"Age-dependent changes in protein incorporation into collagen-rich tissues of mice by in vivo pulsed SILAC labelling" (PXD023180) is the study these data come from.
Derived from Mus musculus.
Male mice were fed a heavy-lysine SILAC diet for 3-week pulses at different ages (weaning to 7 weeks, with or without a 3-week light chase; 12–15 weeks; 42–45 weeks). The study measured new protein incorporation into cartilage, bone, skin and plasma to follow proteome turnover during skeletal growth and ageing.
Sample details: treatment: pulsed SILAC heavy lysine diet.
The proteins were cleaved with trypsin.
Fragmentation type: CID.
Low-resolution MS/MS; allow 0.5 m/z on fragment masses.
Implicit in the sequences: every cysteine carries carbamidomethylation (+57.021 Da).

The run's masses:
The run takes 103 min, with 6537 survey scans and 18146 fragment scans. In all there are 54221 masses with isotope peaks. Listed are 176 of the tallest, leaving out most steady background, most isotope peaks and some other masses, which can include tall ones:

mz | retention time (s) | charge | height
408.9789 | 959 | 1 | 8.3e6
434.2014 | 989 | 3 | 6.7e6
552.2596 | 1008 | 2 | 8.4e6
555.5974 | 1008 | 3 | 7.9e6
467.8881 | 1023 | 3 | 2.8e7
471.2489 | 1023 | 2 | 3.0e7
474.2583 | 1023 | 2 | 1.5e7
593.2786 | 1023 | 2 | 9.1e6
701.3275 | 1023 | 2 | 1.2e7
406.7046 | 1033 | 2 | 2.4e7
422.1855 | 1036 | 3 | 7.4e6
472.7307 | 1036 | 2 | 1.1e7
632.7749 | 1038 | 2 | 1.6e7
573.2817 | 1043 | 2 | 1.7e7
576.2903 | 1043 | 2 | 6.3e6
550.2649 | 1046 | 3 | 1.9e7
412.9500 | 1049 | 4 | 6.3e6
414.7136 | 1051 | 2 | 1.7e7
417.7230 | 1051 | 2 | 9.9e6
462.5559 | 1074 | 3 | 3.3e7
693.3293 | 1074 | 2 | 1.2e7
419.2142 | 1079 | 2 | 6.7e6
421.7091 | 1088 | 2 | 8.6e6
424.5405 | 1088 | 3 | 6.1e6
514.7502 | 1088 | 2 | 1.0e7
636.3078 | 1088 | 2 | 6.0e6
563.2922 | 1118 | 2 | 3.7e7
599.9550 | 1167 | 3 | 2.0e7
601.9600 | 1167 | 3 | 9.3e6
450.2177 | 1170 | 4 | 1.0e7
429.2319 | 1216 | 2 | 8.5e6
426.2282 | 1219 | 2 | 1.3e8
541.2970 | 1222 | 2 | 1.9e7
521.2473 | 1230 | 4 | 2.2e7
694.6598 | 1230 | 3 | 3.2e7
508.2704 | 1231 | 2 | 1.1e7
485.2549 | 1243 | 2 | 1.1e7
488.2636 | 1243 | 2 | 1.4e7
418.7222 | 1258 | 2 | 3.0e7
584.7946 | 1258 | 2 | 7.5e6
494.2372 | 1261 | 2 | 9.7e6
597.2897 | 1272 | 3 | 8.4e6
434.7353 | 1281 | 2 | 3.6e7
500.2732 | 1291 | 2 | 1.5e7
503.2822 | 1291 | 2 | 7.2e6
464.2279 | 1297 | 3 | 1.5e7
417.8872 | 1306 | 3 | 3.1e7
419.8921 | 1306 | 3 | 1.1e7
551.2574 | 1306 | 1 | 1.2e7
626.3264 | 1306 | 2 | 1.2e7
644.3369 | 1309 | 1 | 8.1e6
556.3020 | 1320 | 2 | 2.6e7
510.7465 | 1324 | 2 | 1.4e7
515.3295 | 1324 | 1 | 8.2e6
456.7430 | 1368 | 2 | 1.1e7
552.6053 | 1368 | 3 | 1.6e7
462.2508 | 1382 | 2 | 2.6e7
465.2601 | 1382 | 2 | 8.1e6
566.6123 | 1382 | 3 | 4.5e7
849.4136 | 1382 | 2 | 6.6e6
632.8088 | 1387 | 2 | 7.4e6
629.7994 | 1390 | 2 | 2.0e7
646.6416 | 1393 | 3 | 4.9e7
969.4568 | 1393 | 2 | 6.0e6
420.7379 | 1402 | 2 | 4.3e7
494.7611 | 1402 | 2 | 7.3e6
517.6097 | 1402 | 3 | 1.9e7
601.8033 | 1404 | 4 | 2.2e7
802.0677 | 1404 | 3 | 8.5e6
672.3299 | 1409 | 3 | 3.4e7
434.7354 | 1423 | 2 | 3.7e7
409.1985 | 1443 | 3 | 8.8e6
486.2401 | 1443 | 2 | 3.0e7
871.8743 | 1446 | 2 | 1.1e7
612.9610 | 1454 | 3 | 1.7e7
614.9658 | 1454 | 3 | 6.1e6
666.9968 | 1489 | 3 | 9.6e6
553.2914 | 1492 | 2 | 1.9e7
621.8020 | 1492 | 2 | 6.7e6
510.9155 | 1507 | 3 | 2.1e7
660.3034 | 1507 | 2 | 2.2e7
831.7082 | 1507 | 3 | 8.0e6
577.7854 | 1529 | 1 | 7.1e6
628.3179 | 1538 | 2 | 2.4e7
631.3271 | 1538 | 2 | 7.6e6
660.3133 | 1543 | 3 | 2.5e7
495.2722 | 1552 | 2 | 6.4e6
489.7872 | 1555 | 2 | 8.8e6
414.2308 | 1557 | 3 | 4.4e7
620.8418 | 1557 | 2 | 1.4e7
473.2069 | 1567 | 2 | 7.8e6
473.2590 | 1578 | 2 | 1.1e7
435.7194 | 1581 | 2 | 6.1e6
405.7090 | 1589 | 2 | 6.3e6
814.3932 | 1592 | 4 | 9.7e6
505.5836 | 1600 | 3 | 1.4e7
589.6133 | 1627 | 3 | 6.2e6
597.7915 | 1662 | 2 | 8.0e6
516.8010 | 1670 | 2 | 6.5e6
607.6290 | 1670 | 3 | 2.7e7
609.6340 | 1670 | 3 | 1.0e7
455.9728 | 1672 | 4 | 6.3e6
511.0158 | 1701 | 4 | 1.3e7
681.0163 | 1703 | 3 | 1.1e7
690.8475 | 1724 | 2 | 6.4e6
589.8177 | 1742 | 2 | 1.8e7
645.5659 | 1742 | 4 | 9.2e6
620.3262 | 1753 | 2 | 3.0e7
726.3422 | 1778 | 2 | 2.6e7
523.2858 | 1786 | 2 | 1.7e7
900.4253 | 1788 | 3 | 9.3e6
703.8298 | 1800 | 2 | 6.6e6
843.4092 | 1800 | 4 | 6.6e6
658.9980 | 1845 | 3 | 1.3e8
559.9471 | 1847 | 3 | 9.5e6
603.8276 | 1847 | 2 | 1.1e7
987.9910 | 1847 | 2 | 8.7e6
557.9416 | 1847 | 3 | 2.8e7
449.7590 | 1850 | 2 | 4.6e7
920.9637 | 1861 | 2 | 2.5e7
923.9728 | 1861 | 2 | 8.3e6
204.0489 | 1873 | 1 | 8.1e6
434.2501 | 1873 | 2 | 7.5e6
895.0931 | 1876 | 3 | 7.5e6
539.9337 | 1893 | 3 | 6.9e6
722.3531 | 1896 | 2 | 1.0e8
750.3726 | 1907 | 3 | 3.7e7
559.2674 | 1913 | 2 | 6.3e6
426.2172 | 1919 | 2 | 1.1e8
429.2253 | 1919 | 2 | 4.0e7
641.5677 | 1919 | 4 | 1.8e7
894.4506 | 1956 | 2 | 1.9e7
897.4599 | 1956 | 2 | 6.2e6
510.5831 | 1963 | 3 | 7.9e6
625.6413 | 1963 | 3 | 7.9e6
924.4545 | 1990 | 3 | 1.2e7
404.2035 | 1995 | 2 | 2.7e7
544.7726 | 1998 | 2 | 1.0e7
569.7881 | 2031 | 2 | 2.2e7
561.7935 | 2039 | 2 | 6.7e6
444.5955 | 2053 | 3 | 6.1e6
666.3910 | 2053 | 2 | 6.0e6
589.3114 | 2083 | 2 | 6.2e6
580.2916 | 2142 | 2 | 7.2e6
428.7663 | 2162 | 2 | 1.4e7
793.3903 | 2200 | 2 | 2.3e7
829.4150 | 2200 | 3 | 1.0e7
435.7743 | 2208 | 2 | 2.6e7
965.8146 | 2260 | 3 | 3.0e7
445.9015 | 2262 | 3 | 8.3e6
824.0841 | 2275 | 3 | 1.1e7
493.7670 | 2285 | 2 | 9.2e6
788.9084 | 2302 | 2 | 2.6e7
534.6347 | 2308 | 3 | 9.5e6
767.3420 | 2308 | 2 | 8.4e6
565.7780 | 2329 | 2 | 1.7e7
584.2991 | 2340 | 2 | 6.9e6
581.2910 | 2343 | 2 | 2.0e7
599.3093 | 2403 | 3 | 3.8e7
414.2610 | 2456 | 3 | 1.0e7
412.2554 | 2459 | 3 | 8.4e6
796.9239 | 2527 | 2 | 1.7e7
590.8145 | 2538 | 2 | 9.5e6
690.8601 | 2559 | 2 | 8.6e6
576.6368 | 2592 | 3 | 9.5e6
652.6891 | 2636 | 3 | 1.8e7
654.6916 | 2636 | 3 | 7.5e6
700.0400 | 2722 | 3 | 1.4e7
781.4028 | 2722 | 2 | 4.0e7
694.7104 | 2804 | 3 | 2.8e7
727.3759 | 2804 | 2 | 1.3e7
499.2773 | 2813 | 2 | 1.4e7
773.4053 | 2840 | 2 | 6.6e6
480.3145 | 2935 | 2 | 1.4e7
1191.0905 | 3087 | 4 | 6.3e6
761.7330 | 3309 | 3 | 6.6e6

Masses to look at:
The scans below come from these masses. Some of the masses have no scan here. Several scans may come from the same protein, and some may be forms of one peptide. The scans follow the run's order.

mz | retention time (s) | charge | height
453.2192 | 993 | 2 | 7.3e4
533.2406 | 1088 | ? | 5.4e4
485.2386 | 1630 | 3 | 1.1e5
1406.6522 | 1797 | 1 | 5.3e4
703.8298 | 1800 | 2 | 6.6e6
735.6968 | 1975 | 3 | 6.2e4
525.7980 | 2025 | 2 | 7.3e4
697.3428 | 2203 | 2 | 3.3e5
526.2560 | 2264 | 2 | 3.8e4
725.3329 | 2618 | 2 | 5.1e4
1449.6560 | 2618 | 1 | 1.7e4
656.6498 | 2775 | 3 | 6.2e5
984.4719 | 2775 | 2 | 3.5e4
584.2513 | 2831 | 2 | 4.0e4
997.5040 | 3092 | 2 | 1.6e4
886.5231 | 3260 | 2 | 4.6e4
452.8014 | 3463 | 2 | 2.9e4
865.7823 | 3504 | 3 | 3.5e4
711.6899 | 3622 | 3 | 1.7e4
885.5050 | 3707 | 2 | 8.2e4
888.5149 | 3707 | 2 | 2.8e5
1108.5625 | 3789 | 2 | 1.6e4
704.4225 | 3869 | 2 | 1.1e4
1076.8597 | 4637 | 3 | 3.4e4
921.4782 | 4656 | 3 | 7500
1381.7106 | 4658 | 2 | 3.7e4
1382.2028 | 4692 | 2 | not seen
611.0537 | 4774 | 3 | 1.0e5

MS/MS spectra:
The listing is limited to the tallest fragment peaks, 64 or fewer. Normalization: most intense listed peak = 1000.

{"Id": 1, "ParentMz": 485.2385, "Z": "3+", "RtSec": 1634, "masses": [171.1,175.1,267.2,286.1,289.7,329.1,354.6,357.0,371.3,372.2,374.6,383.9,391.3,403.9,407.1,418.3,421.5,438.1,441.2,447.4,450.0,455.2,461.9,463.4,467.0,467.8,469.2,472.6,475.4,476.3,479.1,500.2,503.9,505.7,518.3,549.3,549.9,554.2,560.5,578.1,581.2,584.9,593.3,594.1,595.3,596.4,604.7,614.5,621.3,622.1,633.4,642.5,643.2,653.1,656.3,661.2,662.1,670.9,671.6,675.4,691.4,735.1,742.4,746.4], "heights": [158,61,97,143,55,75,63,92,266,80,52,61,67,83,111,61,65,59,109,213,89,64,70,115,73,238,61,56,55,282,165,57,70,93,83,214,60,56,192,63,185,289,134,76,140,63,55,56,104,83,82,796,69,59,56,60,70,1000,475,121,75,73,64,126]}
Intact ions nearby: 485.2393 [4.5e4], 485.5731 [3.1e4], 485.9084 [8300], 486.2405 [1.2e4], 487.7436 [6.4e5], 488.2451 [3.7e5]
Identified fragments: 267.2 y2 +NK(+6), 560.5 y5 +GVH, 675.4 y6 +D, 746.4 y7 +A, 505.7 y9++ +TY, 549.3 y10++ +S, 584.9 y11++ +A, 642.5 y12++ +D, 670.9 y13++ +G, 171.1 b2 +LG, 286.1 b3 +D, 357.0 b4 +A, 476.3 b10++
First choice: LGDASTYADGVHNK(+6) - near certain, 99%

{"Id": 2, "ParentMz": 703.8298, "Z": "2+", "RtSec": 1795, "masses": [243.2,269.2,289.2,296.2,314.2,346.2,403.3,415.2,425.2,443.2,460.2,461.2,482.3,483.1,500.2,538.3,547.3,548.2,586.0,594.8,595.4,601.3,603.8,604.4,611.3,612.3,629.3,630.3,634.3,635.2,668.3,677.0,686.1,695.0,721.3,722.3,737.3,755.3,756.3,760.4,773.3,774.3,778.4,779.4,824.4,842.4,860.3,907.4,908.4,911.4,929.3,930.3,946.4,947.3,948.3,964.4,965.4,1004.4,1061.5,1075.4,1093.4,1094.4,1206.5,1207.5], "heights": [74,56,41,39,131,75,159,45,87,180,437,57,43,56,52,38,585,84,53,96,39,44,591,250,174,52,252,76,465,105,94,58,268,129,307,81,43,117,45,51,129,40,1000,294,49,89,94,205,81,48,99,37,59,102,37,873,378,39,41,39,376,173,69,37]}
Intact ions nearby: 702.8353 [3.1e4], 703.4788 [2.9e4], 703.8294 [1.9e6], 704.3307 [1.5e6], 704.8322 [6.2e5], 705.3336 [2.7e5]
Identified fragments: 289.2 y3 +GGR, 346.2 y4 +G, 403.3 y5 +G, 460.2 y6 +G, 547.3 y7 +S, 634.3 y8 +S, 721.3 y9 +S, 778.4 y10 +G, 907.4 y11 +E, 964.4 y12 +G, 1093.4 y13 +E, 1206.5 y14 +L, 603.8 y14++, 314.2 b3 +SLL, 443.2 b4 +E, 500.2 b5 +G, 629.3 b6 +E, 773.3 b8 +GS, 860.3 b9 +S, 1004.4 b11 +SG, 1061.5 b12 +G, 760.4 y10-H2O, 946.4 y12-H2O, 1075.4 y13-H2O, 594.8 y14-H2O++, 296.2 b3-H2O, 425.2 b4-H2O, 482.3 b5-H2O, 611.3 b6-H2O, 668.3 b7-H2O, 755.3 b8-H2O, 842.4 b9-H2O, 929.3 b10-H2O, 415.2 a4, 601.3 a6, 947.3 b10 or y12-NH3, 695.0 precursor-H2O++, 461.2 y6 iso1, 548.2 y7 iso1, 630.3 b6 iso1, 635.2 y8 iso1, 722.3 y9 iso1, 774.3 b8 iso1, 779.4 y10 iso1, 908.4 y11 iso1, 930.3 b10-H2O iso1, 965.4 y12 iso1, 1094.4 y13 iso1, 1207.5 y14 iso1
First choice: SLLEGEGSSSGGGGGR - near certain, 99%

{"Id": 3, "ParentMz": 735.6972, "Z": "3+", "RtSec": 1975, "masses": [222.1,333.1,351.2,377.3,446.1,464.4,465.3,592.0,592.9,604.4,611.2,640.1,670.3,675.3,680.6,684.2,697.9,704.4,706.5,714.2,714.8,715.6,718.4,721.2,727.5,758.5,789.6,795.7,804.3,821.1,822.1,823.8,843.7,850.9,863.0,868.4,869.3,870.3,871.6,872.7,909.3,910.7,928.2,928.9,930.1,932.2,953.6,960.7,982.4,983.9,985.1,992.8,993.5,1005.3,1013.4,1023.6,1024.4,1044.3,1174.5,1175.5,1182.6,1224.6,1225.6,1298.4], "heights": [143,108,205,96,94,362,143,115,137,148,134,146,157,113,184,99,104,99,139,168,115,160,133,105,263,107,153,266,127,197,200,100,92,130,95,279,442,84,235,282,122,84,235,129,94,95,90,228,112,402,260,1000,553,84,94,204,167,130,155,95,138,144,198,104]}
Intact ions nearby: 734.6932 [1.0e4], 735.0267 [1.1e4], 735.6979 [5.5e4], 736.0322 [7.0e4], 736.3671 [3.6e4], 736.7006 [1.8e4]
Identified fragments: 377.3 y3 +SHK(+6), 611.2 y5 +M(ox)S, 868.4 y7 +EQ, 1182.6 y10 +SNI, 592.0 y10++, 821.1 y14++, 928.2 y16++ +LT, 992.8 y17++ +E, 222.1 b2 +SK(+6), 351.2 b3 +E, 1023.6 b9, 1224.6 b11 +SN, 464.4 y4 or b4, 871.6 y15++ or b15++, 983.9 y17-H2O++ or y17-NH3++, 1024.4 b9 iso1
First choice: SK(+6)ELTTEIDSNIEQM(ox)SSHK(+6) - very likely, 95%

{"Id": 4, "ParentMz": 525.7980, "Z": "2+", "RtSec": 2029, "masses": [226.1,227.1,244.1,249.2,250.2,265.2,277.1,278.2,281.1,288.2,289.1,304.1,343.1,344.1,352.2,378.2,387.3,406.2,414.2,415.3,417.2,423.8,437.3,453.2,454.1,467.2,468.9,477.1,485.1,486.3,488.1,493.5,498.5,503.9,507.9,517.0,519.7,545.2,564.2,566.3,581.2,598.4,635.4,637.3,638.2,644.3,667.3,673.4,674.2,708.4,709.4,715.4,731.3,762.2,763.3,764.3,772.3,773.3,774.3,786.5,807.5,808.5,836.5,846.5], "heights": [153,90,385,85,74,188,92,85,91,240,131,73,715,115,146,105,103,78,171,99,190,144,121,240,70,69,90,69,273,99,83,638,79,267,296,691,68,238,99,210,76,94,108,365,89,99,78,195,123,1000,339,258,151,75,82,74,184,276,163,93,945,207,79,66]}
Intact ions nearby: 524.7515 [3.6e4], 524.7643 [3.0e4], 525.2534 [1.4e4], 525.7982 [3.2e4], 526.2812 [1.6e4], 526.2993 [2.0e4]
Identified fragments: 281.1 y3 +AGK(+6), 352.2 y4 +A, 453.2 y5 +T, 566.3 y6 +L, 637.3 y7 +A, 708.4 y8 +A, 807.5 y9 +V, 468.9 y10++ +E, 244.1 b2 +NE, 343.1 b3 +V, 414.2 b4 +A, 485.1 b5 +A, 598.4 b6 +L, 226.1 b2-H2O, 467.2 b5-H2O, 581.2 b6-NH3, 517.0 precursor-H2O++, 454.1 y5 iso1, 638.2 y7 iso1, 709.4 y8 iso1, 808.5 y9 iso1
First choice: NEVAALTAAGK(+6) - near certain, 99%

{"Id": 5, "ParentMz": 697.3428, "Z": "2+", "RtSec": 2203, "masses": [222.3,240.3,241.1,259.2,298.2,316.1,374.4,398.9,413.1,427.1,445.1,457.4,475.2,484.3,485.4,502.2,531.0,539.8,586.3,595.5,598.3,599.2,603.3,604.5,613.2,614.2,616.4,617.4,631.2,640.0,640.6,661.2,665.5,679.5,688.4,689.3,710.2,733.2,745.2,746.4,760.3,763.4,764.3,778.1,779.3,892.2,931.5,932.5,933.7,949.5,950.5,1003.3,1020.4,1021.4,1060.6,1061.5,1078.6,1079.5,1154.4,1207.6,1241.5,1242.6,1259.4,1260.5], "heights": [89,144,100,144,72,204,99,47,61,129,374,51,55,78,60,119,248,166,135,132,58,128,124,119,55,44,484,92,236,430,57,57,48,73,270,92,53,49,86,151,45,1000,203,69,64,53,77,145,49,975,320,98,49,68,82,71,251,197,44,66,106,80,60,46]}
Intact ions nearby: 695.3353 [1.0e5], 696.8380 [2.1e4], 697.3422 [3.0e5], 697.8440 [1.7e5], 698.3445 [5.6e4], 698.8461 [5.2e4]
Identified fragments: 240.3 y2 +SK(+6), 374.4 y3 +K(+6), 502.2 y4 +Q, 616.4 y5 +N, 763.4 y6 +F, 949.5 y7 +W, 475.2 y7++, 1078.6 y8 +E, 539.8 y8++, 1207.6 y9 +E, 640.0 y10++ +A, 316.1 b3 +DAE, 445.1 b4 +E, 631.2 b5 +W, 778.1 b6 +F, 892.2 b7 +N, 1020.4 b8 +Q, 1154.4 b9 +K(+6), 1241.5 b10 +S, 484.3 y4-H2O, 598.3 y5-H2O, 746.4 y6-NH3, 931.5 y7-H2O, 932.5 y7-NH3, 1060.6 y8-H2O, 595.5 y9-H2O++, 298.2 b3-H2O, 427.1 b4-H2O, 613.2 b5-H2O, 760.3 b6-H2O, 1003.3 b8-NH3, 688.4 precursor-H2O++, 617.4 y5 iso1, 764.3 y6 iso1, 950.5 y7 iso1, 1079.5 y8 iso1, 1242.6 b10 iso1
First choice: DAEEWFNQK(+6)SK(+6) - near certain, 99%

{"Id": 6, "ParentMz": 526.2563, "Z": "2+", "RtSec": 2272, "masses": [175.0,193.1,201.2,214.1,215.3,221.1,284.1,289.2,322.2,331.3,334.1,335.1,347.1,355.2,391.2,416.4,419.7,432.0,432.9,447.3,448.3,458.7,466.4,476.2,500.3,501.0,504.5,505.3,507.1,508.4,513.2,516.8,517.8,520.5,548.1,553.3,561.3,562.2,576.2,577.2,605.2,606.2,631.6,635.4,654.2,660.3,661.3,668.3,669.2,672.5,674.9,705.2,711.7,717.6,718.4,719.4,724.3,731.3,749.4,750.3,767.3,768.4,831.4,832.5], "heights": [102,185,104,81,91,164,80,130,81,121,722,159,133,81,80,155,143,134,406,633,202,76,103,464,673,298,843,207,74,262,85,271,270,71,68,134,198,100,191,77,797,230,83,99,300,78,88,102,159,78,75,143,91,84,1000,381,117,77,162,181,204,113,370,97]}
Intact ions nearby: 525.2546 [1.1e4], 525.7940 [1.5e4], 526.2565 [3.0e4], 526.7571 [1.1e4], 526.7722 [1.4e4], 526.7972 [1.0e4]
Identified fragments: 175.0 y1 +R, 347.1 y3 +DG, 476.2 y4 +E, 605.2 y5 +Q(deam), 718.4 y6 +L, 831.4 y7 +I, 416.4 y7++, 221.1 b2 +GY, 334.1 b3 +I, 447.3 b4 +L, 576.2 b5 +Q(deam), 214.1 y2-H2O, 193.1 a2, 448.3 b4 iso1, 577.2 b5 iso1, 606.2 y5 iso1, 719.4 y6 iso1, 832.5 y7 iso1
First choice: GYILQ(deam)EDGR - near certain, 99%

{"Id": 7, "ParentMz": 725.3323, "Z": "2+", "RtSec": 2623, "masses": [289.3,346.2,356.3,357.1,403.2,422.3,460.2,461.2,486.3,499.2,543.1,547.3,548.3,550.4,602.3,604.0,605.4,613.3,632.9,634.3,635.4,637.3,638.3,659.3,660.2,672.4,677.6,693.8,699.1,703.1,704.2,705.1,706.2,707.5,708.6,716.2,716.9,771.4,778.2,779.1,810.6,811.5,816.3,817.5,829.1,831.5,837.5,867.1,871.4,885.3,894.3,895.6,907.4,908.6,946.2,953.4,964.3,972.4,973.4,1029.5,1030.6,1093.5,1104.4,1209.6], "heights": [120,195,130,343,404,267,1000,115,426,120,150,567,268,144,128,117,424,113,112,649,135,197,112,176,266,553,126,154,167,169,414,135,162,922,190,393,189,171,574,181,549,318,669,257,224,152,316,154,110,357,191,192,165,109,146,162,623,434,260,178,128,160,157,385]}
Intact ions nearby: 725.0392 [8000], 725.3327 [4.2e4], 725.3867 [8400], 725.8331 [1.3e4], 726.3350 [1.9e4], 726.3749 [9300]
Relative to scan 2, this peptide measures about 43.01 Da heavier. Shared peaks include scan 2's y6, y7, y8, y10, y11, y12, y13 and y14++. Moved by the same mass: scan 2's b3 to 357.1, b4 to 486.3, b6 to 672.4, b8 to 816.3, b12 to 1104.4.
Identified fragments: 289.3 y3 +GGR, 346.2 y4 +G, 403.2 y5 +G, 460.2 y6 +G, 547.3 y7 +S, 634.3 y8 +S, 778.2 y10 +GS, 907.4 y11 +E, 964.3 y12 +G, 1093.5 y13 +E, 604.0 y14++ +L, 357.1 b3 +(carb)-SLL, 486.3 b4 +E, 672.4 b6 +GE, 816.3 b8 +GS, 1104.4 b12, 885.3 b9-H2O, 972.4 b10-H2O, 1029.5 b11-H2O, 716.2 precursor-H2O++, 461.2 y6 iso1, 548.3 y7 iso1, 635.4 y8 iso1, 779.1 y10 iso1, 817.5 b8 iso1, 973.4 b10-H2O iso1, 1030.6 b11-H2O iso1
First choice: (carb)-SLLEGEGSSSGGGGGR - very likely, 90%

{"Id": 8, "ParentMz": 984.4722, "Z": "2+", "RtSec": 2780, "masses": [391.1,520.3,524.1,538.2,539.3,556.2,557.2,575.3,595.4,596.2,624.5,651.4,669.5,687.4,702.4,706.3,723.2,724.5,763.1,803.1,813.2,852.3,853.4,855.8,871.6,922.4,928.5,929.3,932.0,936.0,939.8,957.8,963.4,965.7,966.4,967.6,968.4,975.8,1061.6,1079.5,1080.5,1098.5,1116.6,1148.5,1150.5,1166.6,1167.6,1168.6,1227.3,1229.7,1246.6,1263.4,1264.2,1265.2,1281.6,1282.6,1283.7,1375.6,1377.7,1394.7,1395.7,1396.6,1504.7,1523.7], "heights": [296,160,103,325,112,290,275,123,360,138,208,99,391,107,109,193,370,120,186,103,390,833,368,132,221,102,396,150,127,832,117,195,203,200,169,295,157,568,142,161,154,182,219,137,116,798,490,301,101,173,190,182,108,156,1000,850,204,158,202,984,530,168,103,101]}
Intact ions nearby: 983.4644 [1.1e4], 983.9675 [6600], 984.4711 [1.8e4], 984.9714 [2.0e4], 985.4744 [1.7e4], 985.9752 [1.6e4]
Identified fragments: 595.4 y5, 723.2 y6 +Q, 852.3 y7 +E, 965.7 y8 +I, 1079.5 y9 +N, 1166.6 y10 +S, 1281.6 y11 +D, 1394.7 y12 +I, 1523.7 y13 +E, 813.2 y14++ +T, 687.4 b6, 1116.6 b10, 1504.7 b13 +EQM, 706.3 y6-NH3, 1061.6 y9-H2O, 1148.5 y10-H2O, 1377.7 y12-NH3, 556.2 b5-H2O, 669.5 b6-H2O, 1098.5 b10-H2O, 975.8 precursor-H2O++, 596.2 y5 iso1, 853.4 y7 iso1, 1167.6 y10 iso1, 1282.6 y11 iso1, 1395.7 y12 iso1
First choice: ELTTEIDSNIEQMSSHK(+6) - near certain, 99%

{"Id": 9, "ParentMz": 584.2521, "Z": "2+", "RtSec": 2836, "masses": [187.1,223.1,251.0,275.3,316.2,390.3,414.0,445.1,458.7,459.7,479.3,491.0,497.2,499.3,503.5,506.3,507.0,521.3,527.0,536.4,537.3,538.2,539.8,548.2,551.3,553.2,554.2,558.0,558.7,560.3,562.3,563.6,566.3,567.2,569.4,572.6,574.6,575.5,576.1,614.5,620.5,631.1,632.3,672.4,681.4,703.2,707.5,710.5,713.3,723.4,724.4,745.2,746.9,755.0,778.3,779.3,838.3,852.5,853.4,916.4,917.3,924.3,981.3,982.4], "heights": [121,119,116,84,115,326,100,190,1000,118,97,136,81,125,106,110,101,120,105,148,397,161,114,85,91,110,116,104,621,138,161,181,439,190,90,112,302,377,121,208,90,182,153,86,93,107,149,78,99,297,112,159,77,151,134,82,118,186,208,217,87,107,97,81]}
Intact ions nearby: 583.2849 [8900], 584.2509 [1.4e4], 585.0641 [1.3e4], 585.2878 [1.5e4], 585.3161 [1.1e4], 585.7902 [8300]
Against scan 5, this peptide measures about 226.18 Da lighter. The peaks in common include that scan's b3, b4 and b6. Moved by the same mass: scan 5's y5 to 390.3 (y3 here), y6 to 537.3 (y4 here), y7 to 723.4 (y5 here), y8 to 852.5 (y6 here), y9 to 981.3 (y7 here).
Identified fragments: 275.3 y2 +QK, 390.3 y3 +N(deam), 537.3 y4 +F, 723.4 y5 +W, 852.5 y6 +E, 981.3 y7 +E, 527.0 y8++ +A, 187.1 b2 +DA, 316.2 b3 +E, 445.1 b4 +E, 778.3 b6 +WF, 575.5 precursor-H2O++, 538.2 y4 iso1, 724.4 y5 iso1, 779.3 b6 iso1
First choice: DAEEWFN(deam)QK - toss-up, 55%; else DAEEWFNQ(deam)K - toss-up, 40%

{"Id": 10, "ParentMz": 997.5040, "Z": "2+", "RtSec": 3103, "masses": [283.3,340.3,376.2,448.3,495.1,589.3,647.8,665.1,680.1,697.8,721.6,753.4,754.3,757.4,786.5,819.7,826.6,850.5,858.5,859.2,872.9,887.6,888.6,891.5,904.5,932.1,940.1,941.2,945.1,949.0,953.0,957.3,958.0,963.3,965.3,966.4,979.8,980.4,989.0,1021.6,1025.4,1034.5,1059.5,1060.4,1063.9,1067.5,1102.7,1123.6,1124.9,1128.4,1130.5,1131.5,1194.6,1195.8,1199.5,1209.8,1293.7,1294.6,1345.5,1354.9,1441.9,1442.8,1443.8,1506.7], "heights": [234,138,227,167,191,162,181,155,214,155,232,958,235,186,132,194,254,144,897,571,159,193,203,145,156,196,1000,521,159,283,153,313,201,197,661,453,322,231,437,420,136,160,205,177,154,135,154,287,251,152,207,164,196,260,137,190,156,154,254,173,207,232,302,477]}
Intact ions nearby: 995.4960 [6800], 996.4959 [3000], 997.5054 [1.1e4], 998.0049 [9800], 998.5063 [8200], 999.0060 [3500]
Identified fragments: 786.5 y7, 887.6 y8 +T, 1123.6 y10 +HV, 1194.6 y11 +A, 1293.7 y12 +V, 753.4 y14++ +PD, 858.5 y16++ +PL, 940.1 y17++ +Y, 376.2 b3 +DYP, 1294.6 y12 iso1
First choice: DYPLPDVAHVTM(ox)LSASQK(+6) - near certain, 99%

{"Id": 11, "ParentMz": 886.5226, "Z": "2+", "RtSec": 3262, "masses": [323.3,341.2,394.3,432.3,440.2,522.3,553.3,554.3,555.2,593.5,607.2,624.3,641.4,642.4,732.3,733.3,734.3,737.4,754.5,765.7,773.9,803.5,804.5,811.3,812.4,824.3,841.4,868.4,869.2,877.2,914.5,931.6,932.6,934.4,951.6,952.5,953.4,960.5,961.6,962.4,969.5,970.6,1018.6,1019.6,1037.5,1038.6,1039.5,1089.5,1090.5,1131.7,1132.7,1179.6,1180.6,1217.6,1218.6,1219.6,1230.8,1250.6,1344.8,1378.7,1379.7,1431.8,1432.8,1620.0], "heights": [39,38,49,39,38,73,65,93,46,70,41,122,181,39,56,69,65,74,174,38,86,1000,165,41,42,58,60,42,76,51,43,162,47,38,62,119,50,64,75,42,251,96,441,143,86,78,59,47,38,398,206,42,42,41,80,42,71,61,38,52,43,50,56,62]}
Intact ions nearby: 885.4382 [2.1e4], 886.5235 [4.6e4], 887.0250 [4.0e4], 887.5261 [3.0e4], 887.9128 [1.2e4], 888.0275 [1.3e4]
Identified fragments: 394.3 y4, 522.3 y5 +Q, 593.5 y6 +A, 803.5 y8 +PL, 931.6 y9 +Q, 1018.6 y10 +S, 1131.7 y11 +L, 1230.8 y12 +V, 1344.8 y13 +N, 341.2 b3 +LQV, 641.4 b6 +SNV, 754.5 b7 +L, 841.4 b8 +S, 969.5 b9 +Q, 1179.6 b11 +PL, 1250.6 b12 +A, 1378.7 b13 +Q, 1620.0 b16 +AAV, 914.5 y9-NH3, 624.3 b6-NH3, 737.4 b7-NH3, 951.6 b9-H2O, 952.5 b9-NH3, 1432.8 b14-NH3, 642.4 b6 iso1, 804.5 y8 iso1, 932.6 y9 iso1, 953.4 b9-NH3 iso1, 970.6 b9 iso1, 1019.6 y10 iso1, 1132.7 y11 iso1, 1379.7 b13 iso1
First choice: LQVSNVLSQPLAQAAVK(+6) - near certain, 99%

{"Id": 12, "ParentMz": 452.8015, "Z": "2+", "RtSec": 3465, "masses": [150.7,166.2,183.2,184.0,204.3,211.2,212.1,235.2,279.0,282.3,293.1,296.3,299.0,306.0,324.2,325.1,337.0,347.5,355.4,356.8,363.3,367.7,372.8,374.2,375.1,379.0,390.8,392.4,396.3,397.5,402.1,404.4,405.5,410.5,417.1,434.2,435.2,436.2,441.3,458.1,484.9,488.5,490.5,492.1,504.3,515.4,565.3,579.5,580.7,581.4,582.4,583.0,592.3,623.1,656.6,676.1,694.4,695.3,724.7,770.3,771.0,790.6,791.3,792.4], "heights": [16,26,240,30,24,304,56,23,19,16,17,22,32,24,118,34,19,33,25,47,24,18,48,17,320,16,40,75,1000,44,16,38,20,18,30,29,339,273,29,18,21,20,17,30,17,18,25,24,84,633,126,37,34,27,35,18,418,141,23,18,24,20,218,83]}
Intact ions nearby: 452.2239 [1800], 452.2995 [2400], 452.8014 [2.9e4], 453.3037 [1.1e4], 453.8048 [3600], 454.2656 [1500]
Identified fragments: 581.4 y5, 694.4 y6 +L, 791.3 y7 +P, 396.3 y7++, 211.2 b2 +LP, 324.2 b3 +L, 183.2 a2, 296.3 a3, 582.4 y5 iso1, 695.3 y6 iso1, 792.4 y7 iso1
First choice: LPLPALFK(+6) - very likely, 95%

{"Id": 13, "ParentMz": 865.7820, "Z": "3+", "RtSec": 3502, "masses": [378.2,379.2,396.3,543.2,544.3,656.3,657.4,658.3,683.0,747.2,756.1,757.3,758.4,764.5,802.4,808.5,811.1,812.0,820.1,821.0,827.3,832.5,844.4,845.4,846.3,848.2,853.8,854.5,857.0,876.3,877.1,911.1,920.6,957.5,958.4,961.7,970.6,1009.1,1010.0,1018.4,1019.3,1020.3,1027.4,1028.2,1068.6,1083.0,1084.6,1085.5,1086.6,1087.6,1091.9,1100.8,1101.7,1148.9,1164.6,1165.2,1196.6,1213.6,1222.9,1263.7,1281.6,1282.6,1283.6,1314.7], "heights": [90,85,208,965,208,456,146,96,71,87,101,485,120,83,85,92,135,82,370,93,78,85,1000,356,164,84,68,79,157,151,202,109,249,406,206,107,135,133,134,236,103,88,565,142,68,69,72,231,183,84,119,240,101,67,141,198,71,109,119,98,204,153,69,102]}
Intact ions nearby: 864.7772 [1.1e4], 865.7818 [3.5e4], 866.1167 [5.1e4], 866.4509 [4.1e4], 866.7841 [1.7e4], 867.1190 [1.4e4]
Identified fragments: 396.3 y3 +QDK(+6), 543.2 y4 +F, 656.3 y5 +L, 757.3 y6 +T, 844.4 y7 +S, 957.5 y8 +L, 1085.5 y9 +Q, 1213.6 y10 +Q, 1314.7 y11 +T, 1084.6 y18++, 1148.9 y19++ +E, 832.5 b7, 1281.6 b11, 820.1 b14++ +TQQ, 876.3 b15++ +L, 970.6 b17++ +ST, 1027.4 b18++ +L, 1100.8 b19++ +F, 1164.6 b20++ +Q, 378.2 y3-H2O, 827.3 y7-NH3, 1068.6 y9-NH3, 1196.6 y10-NH3, 683.0 b12-H2O++, 911.1 b16-H2O++, 544.3 y4 iso1, 657.4 y5 iso1, 758.4 y6 iso1, 845.4 y7 iso1, 958.4 y8 iso1, 1086.6 y9 iso1, 1282.6 b11 iso1
First choice: EAVEQFQK(+6)TDVTQQLSTLFQDK(+6) - near certain, 99%

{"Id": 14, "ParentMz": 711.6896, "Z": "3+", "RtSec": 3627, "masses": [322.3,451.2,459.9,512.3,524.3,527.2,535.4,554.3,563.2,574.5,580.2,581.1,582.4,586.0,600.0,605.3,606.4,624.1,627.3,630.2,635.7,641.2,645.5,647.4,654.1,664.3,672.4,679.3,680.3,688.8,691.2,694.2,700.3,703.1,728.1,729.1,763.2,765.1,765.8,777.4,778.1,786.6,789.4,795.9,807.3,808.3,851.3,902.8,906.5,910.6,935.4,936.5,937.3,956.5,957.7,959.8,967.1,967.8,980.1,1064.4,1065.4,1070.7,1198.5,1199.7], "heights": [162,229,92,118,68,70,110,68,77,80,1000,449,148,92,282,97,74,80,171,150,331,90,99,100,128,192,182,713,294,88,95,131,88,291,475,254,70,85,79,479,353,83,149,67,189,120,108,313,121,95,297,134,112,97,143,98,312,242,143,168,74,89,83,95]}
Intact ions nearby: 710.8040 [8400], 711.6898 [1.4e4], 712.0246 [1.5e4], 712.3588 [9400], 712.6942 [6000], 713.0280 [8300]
Identified fragments: 322.3 y2 +FR, 451.2 y3 +E, 580.2 y4 +E, 679.3 y5 +V, 807.3 y6 +Q, 935.4 y7 +Q, 1064.4 y8 +E, 902.8 y14++, 967.1 y15++ +E, 672.4 b6, 956.5 b8 +RQ, 535.4 b9++ +L, 600.0 b10++ +E, 728.1 b12++ +QQ, 777.4 b13++ +V, 906.5 b15++ +EE, 980.1 b16++ +F, 563.2 y4-NH3, 581.1 y4 iso1, 680.3 y5 iso1, 808.3 y6 iso1, 936.5 y7 iso1, 1065.4 y8 iso1
First choice: SLEDLNRQLEQQVEEFR - near certain, 99%

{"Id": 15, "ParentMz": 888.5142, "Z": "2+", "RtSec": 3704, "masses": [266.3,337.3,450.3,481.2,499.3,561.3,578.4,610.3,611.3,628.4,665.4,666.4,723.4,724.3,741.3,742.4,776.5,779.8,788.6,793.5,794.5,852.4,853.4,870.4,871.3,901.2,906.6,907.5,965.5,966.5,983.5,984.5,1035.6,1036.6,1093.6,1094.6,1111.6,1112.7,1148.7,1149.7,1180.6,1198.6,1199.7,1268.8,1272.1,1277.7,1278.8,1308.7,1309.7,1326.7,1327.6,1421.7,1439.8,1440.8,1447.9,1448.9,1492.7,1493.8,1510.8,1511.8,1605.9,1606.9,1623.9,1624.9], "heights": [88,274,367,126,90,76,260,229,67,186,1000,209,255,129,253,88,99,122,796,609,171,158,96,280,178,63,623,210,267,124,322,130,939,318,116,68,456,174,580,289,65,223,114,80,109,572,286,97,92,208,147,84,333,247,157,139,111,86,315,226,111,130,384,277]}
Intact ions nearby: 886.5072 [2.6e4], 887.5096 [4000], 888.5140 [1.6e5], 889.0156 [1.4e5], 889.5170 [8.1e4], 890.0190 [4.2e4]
Identified fragments: 266.3 y2 +LK(+6), 337.3 y3 +A, 450.3 y4 +L, 578.4 y5 +Q, 665.4 y6 +S, 793.5 y7 +Q, 906.6 y8 +L, 1035.6 y9 +E, 1148.7 y10 +I, 1277.7 y11 +E, 1447.9 y13 +GL, 788.6 y14++ +Q, 499.3 b5, 628.4 b6 +E, 741.3 b7 +I, 870.4 b8 +E, 983.5 b9 +L, 1111.6 b10 +Q, 1198.6 b11 +S, 1326.7 b12 +Q, 1439.8 b13 +L, 1510.8 b14 +A, 1623.9 b15 +L, 561.3 y5-NH3, 776.5 y7-NH3, 481.2 b5-H2O, 610.3 b6-H2O, 723.4 b7-H2O, 852.4 b8-H2O, 965.5 b9-H2O, 1093.6 b10-H2O, 1180.6 b11-H2O, 1308.7 b12-H2O, 1421.7 b13-H2O, 1492.7 b14-H2O, 1605.9 b15-H2O, 1606.9 b15-NH3, 666.4 y6 iso1, 742.4 b7 iso1, 794.5 y7 iso1, 871.3 b8 iso1, 907.5 y8 iso1, 984.5 b9 iso1, 1036.6 y9 iso1, 1112.7 b10 iso1, 1149.7 y10 iso1, 1199.7 b11 iso1, 1278.8 y11 iso1, 1327.6 b12 iso1, 1440.8 b13 iso1, 1448.9 y13 iso1, 1511.8 b14 iso1, 1624.9 b15 iso1
First choice: TVQGLEIELQSQLALK(+6) - near certain, 99%

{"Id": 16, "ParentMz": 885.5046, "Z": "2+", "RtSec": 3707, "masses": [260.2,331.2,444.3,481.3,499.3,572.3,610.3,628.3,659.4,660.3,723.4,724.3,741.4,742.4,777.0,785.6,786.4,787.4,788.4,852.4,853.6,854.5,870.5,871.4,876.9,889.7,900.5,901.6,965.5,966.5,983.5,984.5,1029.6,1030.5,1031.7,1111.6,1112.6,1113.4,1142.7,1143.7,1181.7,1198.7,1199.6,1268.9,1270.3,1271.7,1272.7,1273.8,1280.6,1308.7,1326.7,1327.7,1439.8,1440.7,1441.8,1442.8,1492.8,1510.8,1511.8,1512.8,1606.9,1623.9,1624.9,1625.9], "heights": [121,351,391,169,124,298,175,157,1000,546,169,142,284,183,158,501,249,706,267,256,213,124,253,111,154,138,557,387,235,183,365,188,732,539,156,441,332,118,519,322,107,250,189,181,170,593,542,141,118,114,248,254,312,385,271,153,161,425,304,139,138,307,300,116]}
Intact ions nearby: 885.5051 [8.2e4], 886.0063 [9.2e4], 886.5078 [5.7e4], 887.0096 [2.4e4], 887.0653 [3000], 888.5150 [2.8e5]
Relative to scan 15, this peptide measures about 6.02 Da lighter. Shared peaks include that scan's b8, b9, b10, b11, b12, b13, b14 and b15. Shifted by that mass: that scan's y2 to 260.2, y3 to 331.2, y4 to 444.3, y5 to 572.3, y6 to 659.4.
Identified fragments: 260.2 y2 +LK, 331.2 y3 +A, 444.3 y4 +L, 572.3 y5 +Q, 659.4 y6 +S, 787.4 y7 +Q, 900.5 y8 +L, 1029.6 y9 +E, 1142.7 y10 +I, 1271.7 y11 +E, 1441.8 y13 +GL, 785.6 y14++ +Q, 499.3 b5, 628.3 b6 +E, 741.4 b7 +I, 870.5 b8 +E, 983.5 b9 +L, 1111.6 b10 +Q, 1198.7 b11 +S, 1326.7 b12 +Q, 1439.8 b13 +L, 1510.8 b14 +A, 1623.9 b15 +L, 481.3 b5-H2O, 610.3 b6-H2O, 723.4 b7-H2O, 852.4 b8-H2O, 965.5 b9-H2O, 1181.7 b11-NH3, 1308.7 b12-H2O, 1492.8 b14-H2O, 1606.9 b15-NH3, 660.3 y6 iso1, 788.4 y7 iso1, 871.4 b8 iso1, 901.6 y8 iso1, 984.5 b9 iso1, 1030.5 y9 iso1, 1112.6 b10 iso1, 1143.7 y10 iso1, 1199.6 b11 iso1, 1272.7 y11 iso1, 1327.7 b12 iso1, 1442.8 y13 iso1, 1511.8 b14 iso1, 1624.9 b15 iso1
First choice: TVQGLEIELQSQLALK - near certain, 99%

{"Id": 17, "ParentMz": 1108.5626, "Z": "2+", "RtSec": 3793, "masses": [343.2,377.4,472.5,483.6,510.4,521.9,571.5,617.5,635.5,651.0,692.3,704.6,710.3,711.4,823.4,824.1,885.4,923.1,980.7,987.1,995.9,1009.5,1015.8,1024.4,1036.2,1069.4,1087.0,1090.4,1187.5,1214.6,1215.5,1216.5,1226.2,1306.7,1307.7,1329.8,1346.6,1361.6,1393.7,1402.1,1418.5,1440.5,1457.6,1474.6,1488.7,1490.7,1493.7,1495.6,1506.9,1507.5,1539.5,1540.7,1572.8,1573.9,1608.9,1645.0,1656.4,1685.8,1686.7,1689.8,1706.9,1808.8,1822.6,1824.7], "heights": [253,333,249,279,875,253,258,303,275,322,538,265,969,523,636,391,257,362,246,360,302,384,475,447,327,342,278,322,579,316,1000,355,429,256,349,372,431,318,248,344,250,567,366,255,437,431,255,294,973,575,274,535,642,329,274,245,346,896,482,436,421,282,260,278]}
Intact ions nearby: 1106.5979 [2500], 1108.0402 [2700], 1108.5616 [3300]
Identified fragments: 510.4 y4, 710.3 y6 +TV, 823.4 y7 +I, 1215.5 y11, 1329.8 y12 +N, 1457.6 y13 +Q, 1572.8 y14 +D, 1685.8 y15 +L, 1393.7 b13, 1506.9 b14 +I, 1706.9 b16 +TV, 1488.7 b14-H2O, 711.4 y6 iso1, 1216.5 y11 iso1, 1573.9 y14 iso1, 1686.7 y15 iso1
First choice: AVFNVLDQNGDGYITVDELK(+6) - very likely, 90%

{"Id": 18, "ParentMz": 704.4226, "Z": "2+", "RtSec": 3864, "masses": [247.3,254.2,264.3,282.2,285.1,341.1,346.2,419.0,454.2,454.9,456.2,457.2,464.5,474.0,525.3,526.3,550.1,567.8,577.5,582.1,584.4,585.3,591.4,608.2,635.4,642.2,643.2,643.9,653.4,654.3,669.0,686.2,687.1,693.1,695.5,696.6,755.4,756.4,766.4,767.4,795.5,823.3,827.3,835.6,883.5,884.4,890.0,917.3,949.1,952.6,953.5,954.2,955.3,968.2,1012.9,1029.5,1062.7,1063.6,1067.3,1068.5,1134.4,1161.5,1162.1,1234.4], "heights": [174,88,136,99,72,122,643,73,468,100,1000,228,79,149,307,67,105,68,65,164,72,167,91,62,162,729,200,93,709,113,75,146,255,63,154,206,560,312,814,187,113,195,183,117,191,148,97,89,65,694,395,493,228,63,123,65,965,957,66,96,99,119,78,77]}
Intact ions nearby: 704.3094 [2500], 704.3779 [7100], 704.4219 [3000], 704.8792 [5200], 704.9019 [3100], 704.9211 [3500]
Identified fragments: none
First choice: not identified

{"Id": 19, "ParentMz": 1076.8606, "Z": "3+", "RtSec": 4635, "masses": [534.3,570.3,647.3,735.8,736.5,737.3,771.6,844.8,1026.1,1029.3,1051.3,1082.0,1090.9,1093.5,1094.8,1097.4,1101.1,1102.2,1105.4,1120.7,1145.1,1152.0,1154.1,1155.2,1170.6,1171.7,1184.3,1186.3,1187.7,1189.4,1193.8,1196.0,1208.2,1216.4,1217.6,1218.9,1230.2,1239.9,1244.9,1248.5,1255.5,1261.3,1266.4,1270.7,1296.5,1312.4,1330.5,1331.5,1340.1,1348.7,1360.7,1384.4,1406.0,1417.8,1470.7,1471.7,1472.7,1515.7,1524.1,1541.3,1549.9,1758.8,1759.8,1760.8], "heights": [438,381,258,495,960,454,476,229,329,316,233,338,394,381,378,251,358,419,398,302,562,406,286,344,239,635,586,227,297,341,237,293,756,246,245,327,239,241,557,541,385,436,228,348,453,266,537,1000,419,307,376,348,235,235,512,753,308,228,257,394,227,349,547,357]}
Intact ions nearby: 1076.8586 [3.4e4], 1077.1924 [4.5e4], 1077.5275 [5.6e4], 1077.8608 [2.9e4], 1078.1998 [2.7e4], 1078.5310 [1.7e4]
Identified fragments: 534.3 y4, 647.3 y5 +L, 1217.6 y10, 1470.7 y13 +PGV, 771.6 y14++ +A, 1330.5 y25++, 570.3 b5, 1029.3 b10, 844.8 b16++, 1758.8 b17 +A, 1120.7 b22++
First choice: DLQNVSTGDVNVEMNAAPGVDLTQLLNNMR - very likely, 90%

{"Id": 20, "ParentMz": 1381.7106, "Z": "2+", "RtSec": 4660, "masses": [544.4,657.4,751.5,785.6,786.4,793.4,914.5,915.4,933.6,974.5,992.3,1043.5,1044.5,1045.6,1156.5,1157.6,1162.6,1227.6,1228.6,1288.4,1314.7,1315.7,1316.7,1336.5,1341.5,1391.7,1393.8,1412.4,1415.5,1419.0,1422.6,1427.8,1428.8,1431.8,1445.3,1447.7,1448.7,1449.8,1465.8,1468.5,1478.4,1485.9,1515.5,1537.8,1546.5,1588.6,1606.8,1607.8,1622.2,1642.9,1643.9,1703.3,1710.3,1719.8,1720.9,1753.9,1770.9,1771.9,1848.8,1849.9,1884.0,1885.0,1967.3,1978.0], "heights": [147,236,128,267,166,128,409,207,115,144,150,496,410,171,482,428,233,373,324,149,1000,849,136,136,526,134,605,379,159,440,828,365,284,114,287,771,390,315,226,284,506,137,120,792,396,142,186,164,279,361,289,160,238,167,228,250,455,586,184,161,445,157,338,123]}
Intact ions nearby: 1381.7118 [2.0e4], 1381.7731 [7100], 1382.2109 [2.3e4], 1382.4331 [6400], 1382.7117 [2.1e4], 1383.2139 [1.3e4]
Identified fragments: 544.4 y4, 657.4 y5 +L, 914.5 y7 +EQ, 1043.5 y8 +E, 1156.5 y9 +L, 1227.6 y10 +A, 1314.7 y11 +S, 1427.8 y12 +I, 1642.9 y14 +SQ, 1770.9 y15 +Q, 1884.0 y16 +I, 992.3 b8, 1606.8 b14, 1719.8 b15 +L, 1848.8 b16 +E, 1978.0 b17 +E, 1753.9 y15-NH3, 933.6 y16-H2O++, 974.5 b8-H2O, 915.4 y7 iso1, 1044.5 y8 iso1, 1157.6 y9 iso1, 1228.6 y10 iso1, 1315.7 y11 iso1, 1428.8 y12 iso1, 1607.8 b14 iso1, 1643.9 y14 iso1, 1771.9 y15 iso1, 1849.9 b16 iso1, 1885.0 y16 iso1
First choice: YCVQLSQIQSQISALEEQLQQIR - near certain, 99%

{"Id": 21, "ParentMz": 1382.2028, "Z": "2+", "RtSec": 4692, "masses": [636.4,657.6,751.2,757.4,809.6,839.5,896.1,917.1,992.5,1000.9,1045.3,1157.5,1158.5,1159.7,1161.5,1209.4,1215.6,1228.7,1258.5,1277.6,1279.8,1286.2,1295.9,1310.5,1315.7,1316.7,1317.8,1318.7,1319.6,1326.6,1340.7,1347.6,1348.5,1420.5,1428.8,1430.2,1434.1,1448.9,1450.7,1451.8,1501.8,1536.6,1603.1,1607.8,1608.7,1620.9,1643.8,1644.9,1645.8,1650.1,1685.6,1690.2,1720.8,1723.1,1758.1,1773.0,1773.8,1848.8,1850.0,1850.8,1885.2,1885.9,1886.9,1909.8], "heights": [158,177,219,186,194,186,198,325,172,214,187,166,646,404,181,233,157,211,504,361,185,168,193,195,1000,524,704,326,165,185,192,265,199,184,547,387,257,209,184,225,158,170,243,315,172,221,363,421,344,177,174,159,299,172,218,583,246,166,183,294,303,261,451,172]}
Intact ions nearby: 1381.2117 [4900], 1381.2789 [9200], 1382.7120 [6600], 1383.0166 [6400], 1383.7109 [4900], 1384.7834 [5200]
Compared with scan 20, the neutral mass is about 0.98 Da heavier. Shared peaks include scan 20's b8, b16 and y5.
Identified fragments: 657.6 y5, 1157.5 y9, 1228.7 y10 +A, 1315.7 y11 +S, 1428.8 y12 +I, 1643.8 y14 +SQ, 1885.2 y16 +IQ, 751.2 b6, 992.5 b8 +QI, 1448.9 b12, 1848.8 b16, 636.4 a5, 1316.7 y11 iso1, 1644.9 y14 iso1, 1850.0 b16 iso1
First choice: YCVQLSQIQSQISALEEQ(deam)LQQIR - toss-up, 55%; else YCVQLSQIQSQISALEEQLQ(deam)QIR - long shot, 10%; else YCVQLSQIQSQISALEEQLQQ(deam)IR - long shot, 10%

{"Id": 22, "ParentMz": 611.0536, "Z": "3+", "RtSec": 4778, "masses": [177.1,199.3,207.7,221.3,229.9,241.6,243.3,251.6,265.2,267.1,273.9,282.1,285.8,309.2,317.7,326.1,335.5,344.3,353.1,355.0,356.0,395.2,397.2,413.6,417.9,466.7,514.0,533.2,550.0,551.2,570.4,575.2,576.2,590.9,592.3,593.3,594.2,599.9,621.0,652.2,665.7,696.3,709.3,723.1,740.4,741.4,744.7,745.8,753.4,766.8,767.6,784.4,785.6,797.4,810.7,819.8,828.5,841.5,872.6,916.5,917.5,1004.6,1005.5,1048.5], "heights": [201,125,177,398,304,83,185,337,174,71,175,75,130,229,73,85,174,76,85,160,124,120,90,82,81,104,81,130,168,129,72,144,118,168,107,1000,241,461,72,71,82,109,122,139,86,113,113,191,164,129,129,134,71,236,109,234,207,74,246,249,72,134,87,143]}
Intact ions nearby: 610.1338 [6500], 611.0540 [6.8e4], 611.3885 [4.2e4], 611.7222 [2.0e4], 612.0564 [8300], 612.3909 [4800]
Identified fragments: none
First choice: not identified

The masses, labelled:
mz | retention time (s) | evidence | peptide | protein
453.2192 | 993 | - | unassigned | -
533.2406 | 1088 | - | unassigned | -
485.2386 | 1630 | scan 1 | LGDASTYADGVHNK(+6) | Apoa4
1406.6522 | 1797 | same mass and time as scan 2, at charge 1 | SLLEGEGSSSGGGGGR | Krt10 (or a close relative)
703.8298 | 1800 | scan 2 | SLLEGEGSSSGGGGGR | Krt10 (or a close relative)
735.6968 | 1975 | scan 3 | SK(+6)ELTTEIDSNIEQM(ox)SSHK(+6) | Krt10 (or a close relative)
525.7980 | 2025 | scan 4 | NEVAALTAAGK(+6) | Atp5f1c
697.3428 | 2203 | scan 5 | DAEEWFNQK(+6)SK(+6) | Krt10 (or a close relative)
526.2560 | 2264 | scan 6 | GYILQ(deam)EDGR | Fbn1
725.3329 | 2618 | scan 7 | (carb)-SLLEGEGSSSGGGGGR | Krt10 (or a close relative)
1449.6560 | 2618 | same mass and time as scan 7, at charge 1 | (carb)-SLLEGEGSSSGGGGGR | Krt10 (or a close relative)
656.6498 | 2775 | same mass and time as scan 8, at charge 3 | ELTTEIDSNIEQMSSHK(+6) | Krt10 (or a close relative)
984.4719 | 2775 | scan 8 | ELTTEIDSNIEQMSSHK(+6) | Krt10 (or a close relative)
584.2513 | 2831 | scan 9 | DAEEWFN(deam)QK (site uncertain) | Krt10 (or a close relative)
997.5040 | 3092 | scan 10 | DYPLPDVAHVTM(ox)LSASQK(+6) | Cox4i1
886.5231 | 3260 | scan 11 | LQVSNVLSQPLAQAAVK(+6) | Rpn2
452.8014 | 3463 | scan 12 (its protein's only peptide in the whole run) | LPLPALFK(+6) | Serpinf2 (rests on one peptide)
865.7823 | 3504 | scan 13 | EAVEQFQK(+6)TDVTQQLSTLFQDK(+6) | Apoa4
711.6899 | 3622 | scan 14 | SLEDLNRQLEQQVEEFR | Apoa4
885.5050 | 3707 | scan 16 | TVQGLEIELQSQLALK | Krt10 (or a close relative)
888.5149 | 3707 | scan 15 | TVQGLEIELQSQLALK(+6) | Krt10 (or a close relative)
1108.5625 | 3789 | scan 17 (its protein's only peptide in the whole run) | AVFNVLDQNGDGYITVDELK(+6) | Calm4 (rests on one peptide)
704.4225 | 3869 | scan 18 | unassigned | -
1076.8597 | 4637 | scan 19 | DLQNVSTGDVNVEMNAAPGVDLTQLLNNMR | Krt10 (or a close relative)
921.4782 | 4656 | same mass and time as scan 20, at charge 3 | YCVQLSQIQSQISALEEQLQQIR | Krt10 (or a close relative)
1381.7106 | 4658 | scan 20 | YCVQLSQIQSQISALEEQLQQIR | Krt10 (or a close relative)
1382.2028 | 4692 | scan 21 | YCVQLSQIQSQISALEEQ(deam)LQQIR (uncertain) | Krt10 (or a close relative), if the peptide is right
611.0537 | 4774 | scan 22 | unassigned | -

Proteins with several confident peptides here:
- Scans 1, 13 and 14: 3 peptides of Apolipoprotein A-IV (Apoa4, P06728). These scans cover residues 44-79 and 288-304 of its 395 residues.
- Scans 2, 3, 5, 7, 8, 9, 15, 16, 19 and 20: 8 peptides of Keratin, type I cytoskeletal 10 (Krt10, P02535). These scans cover residues 291-320, 333-360, 369-384, 398-420 and 449-464 of its 570 residues. Scan 21 may belong here too.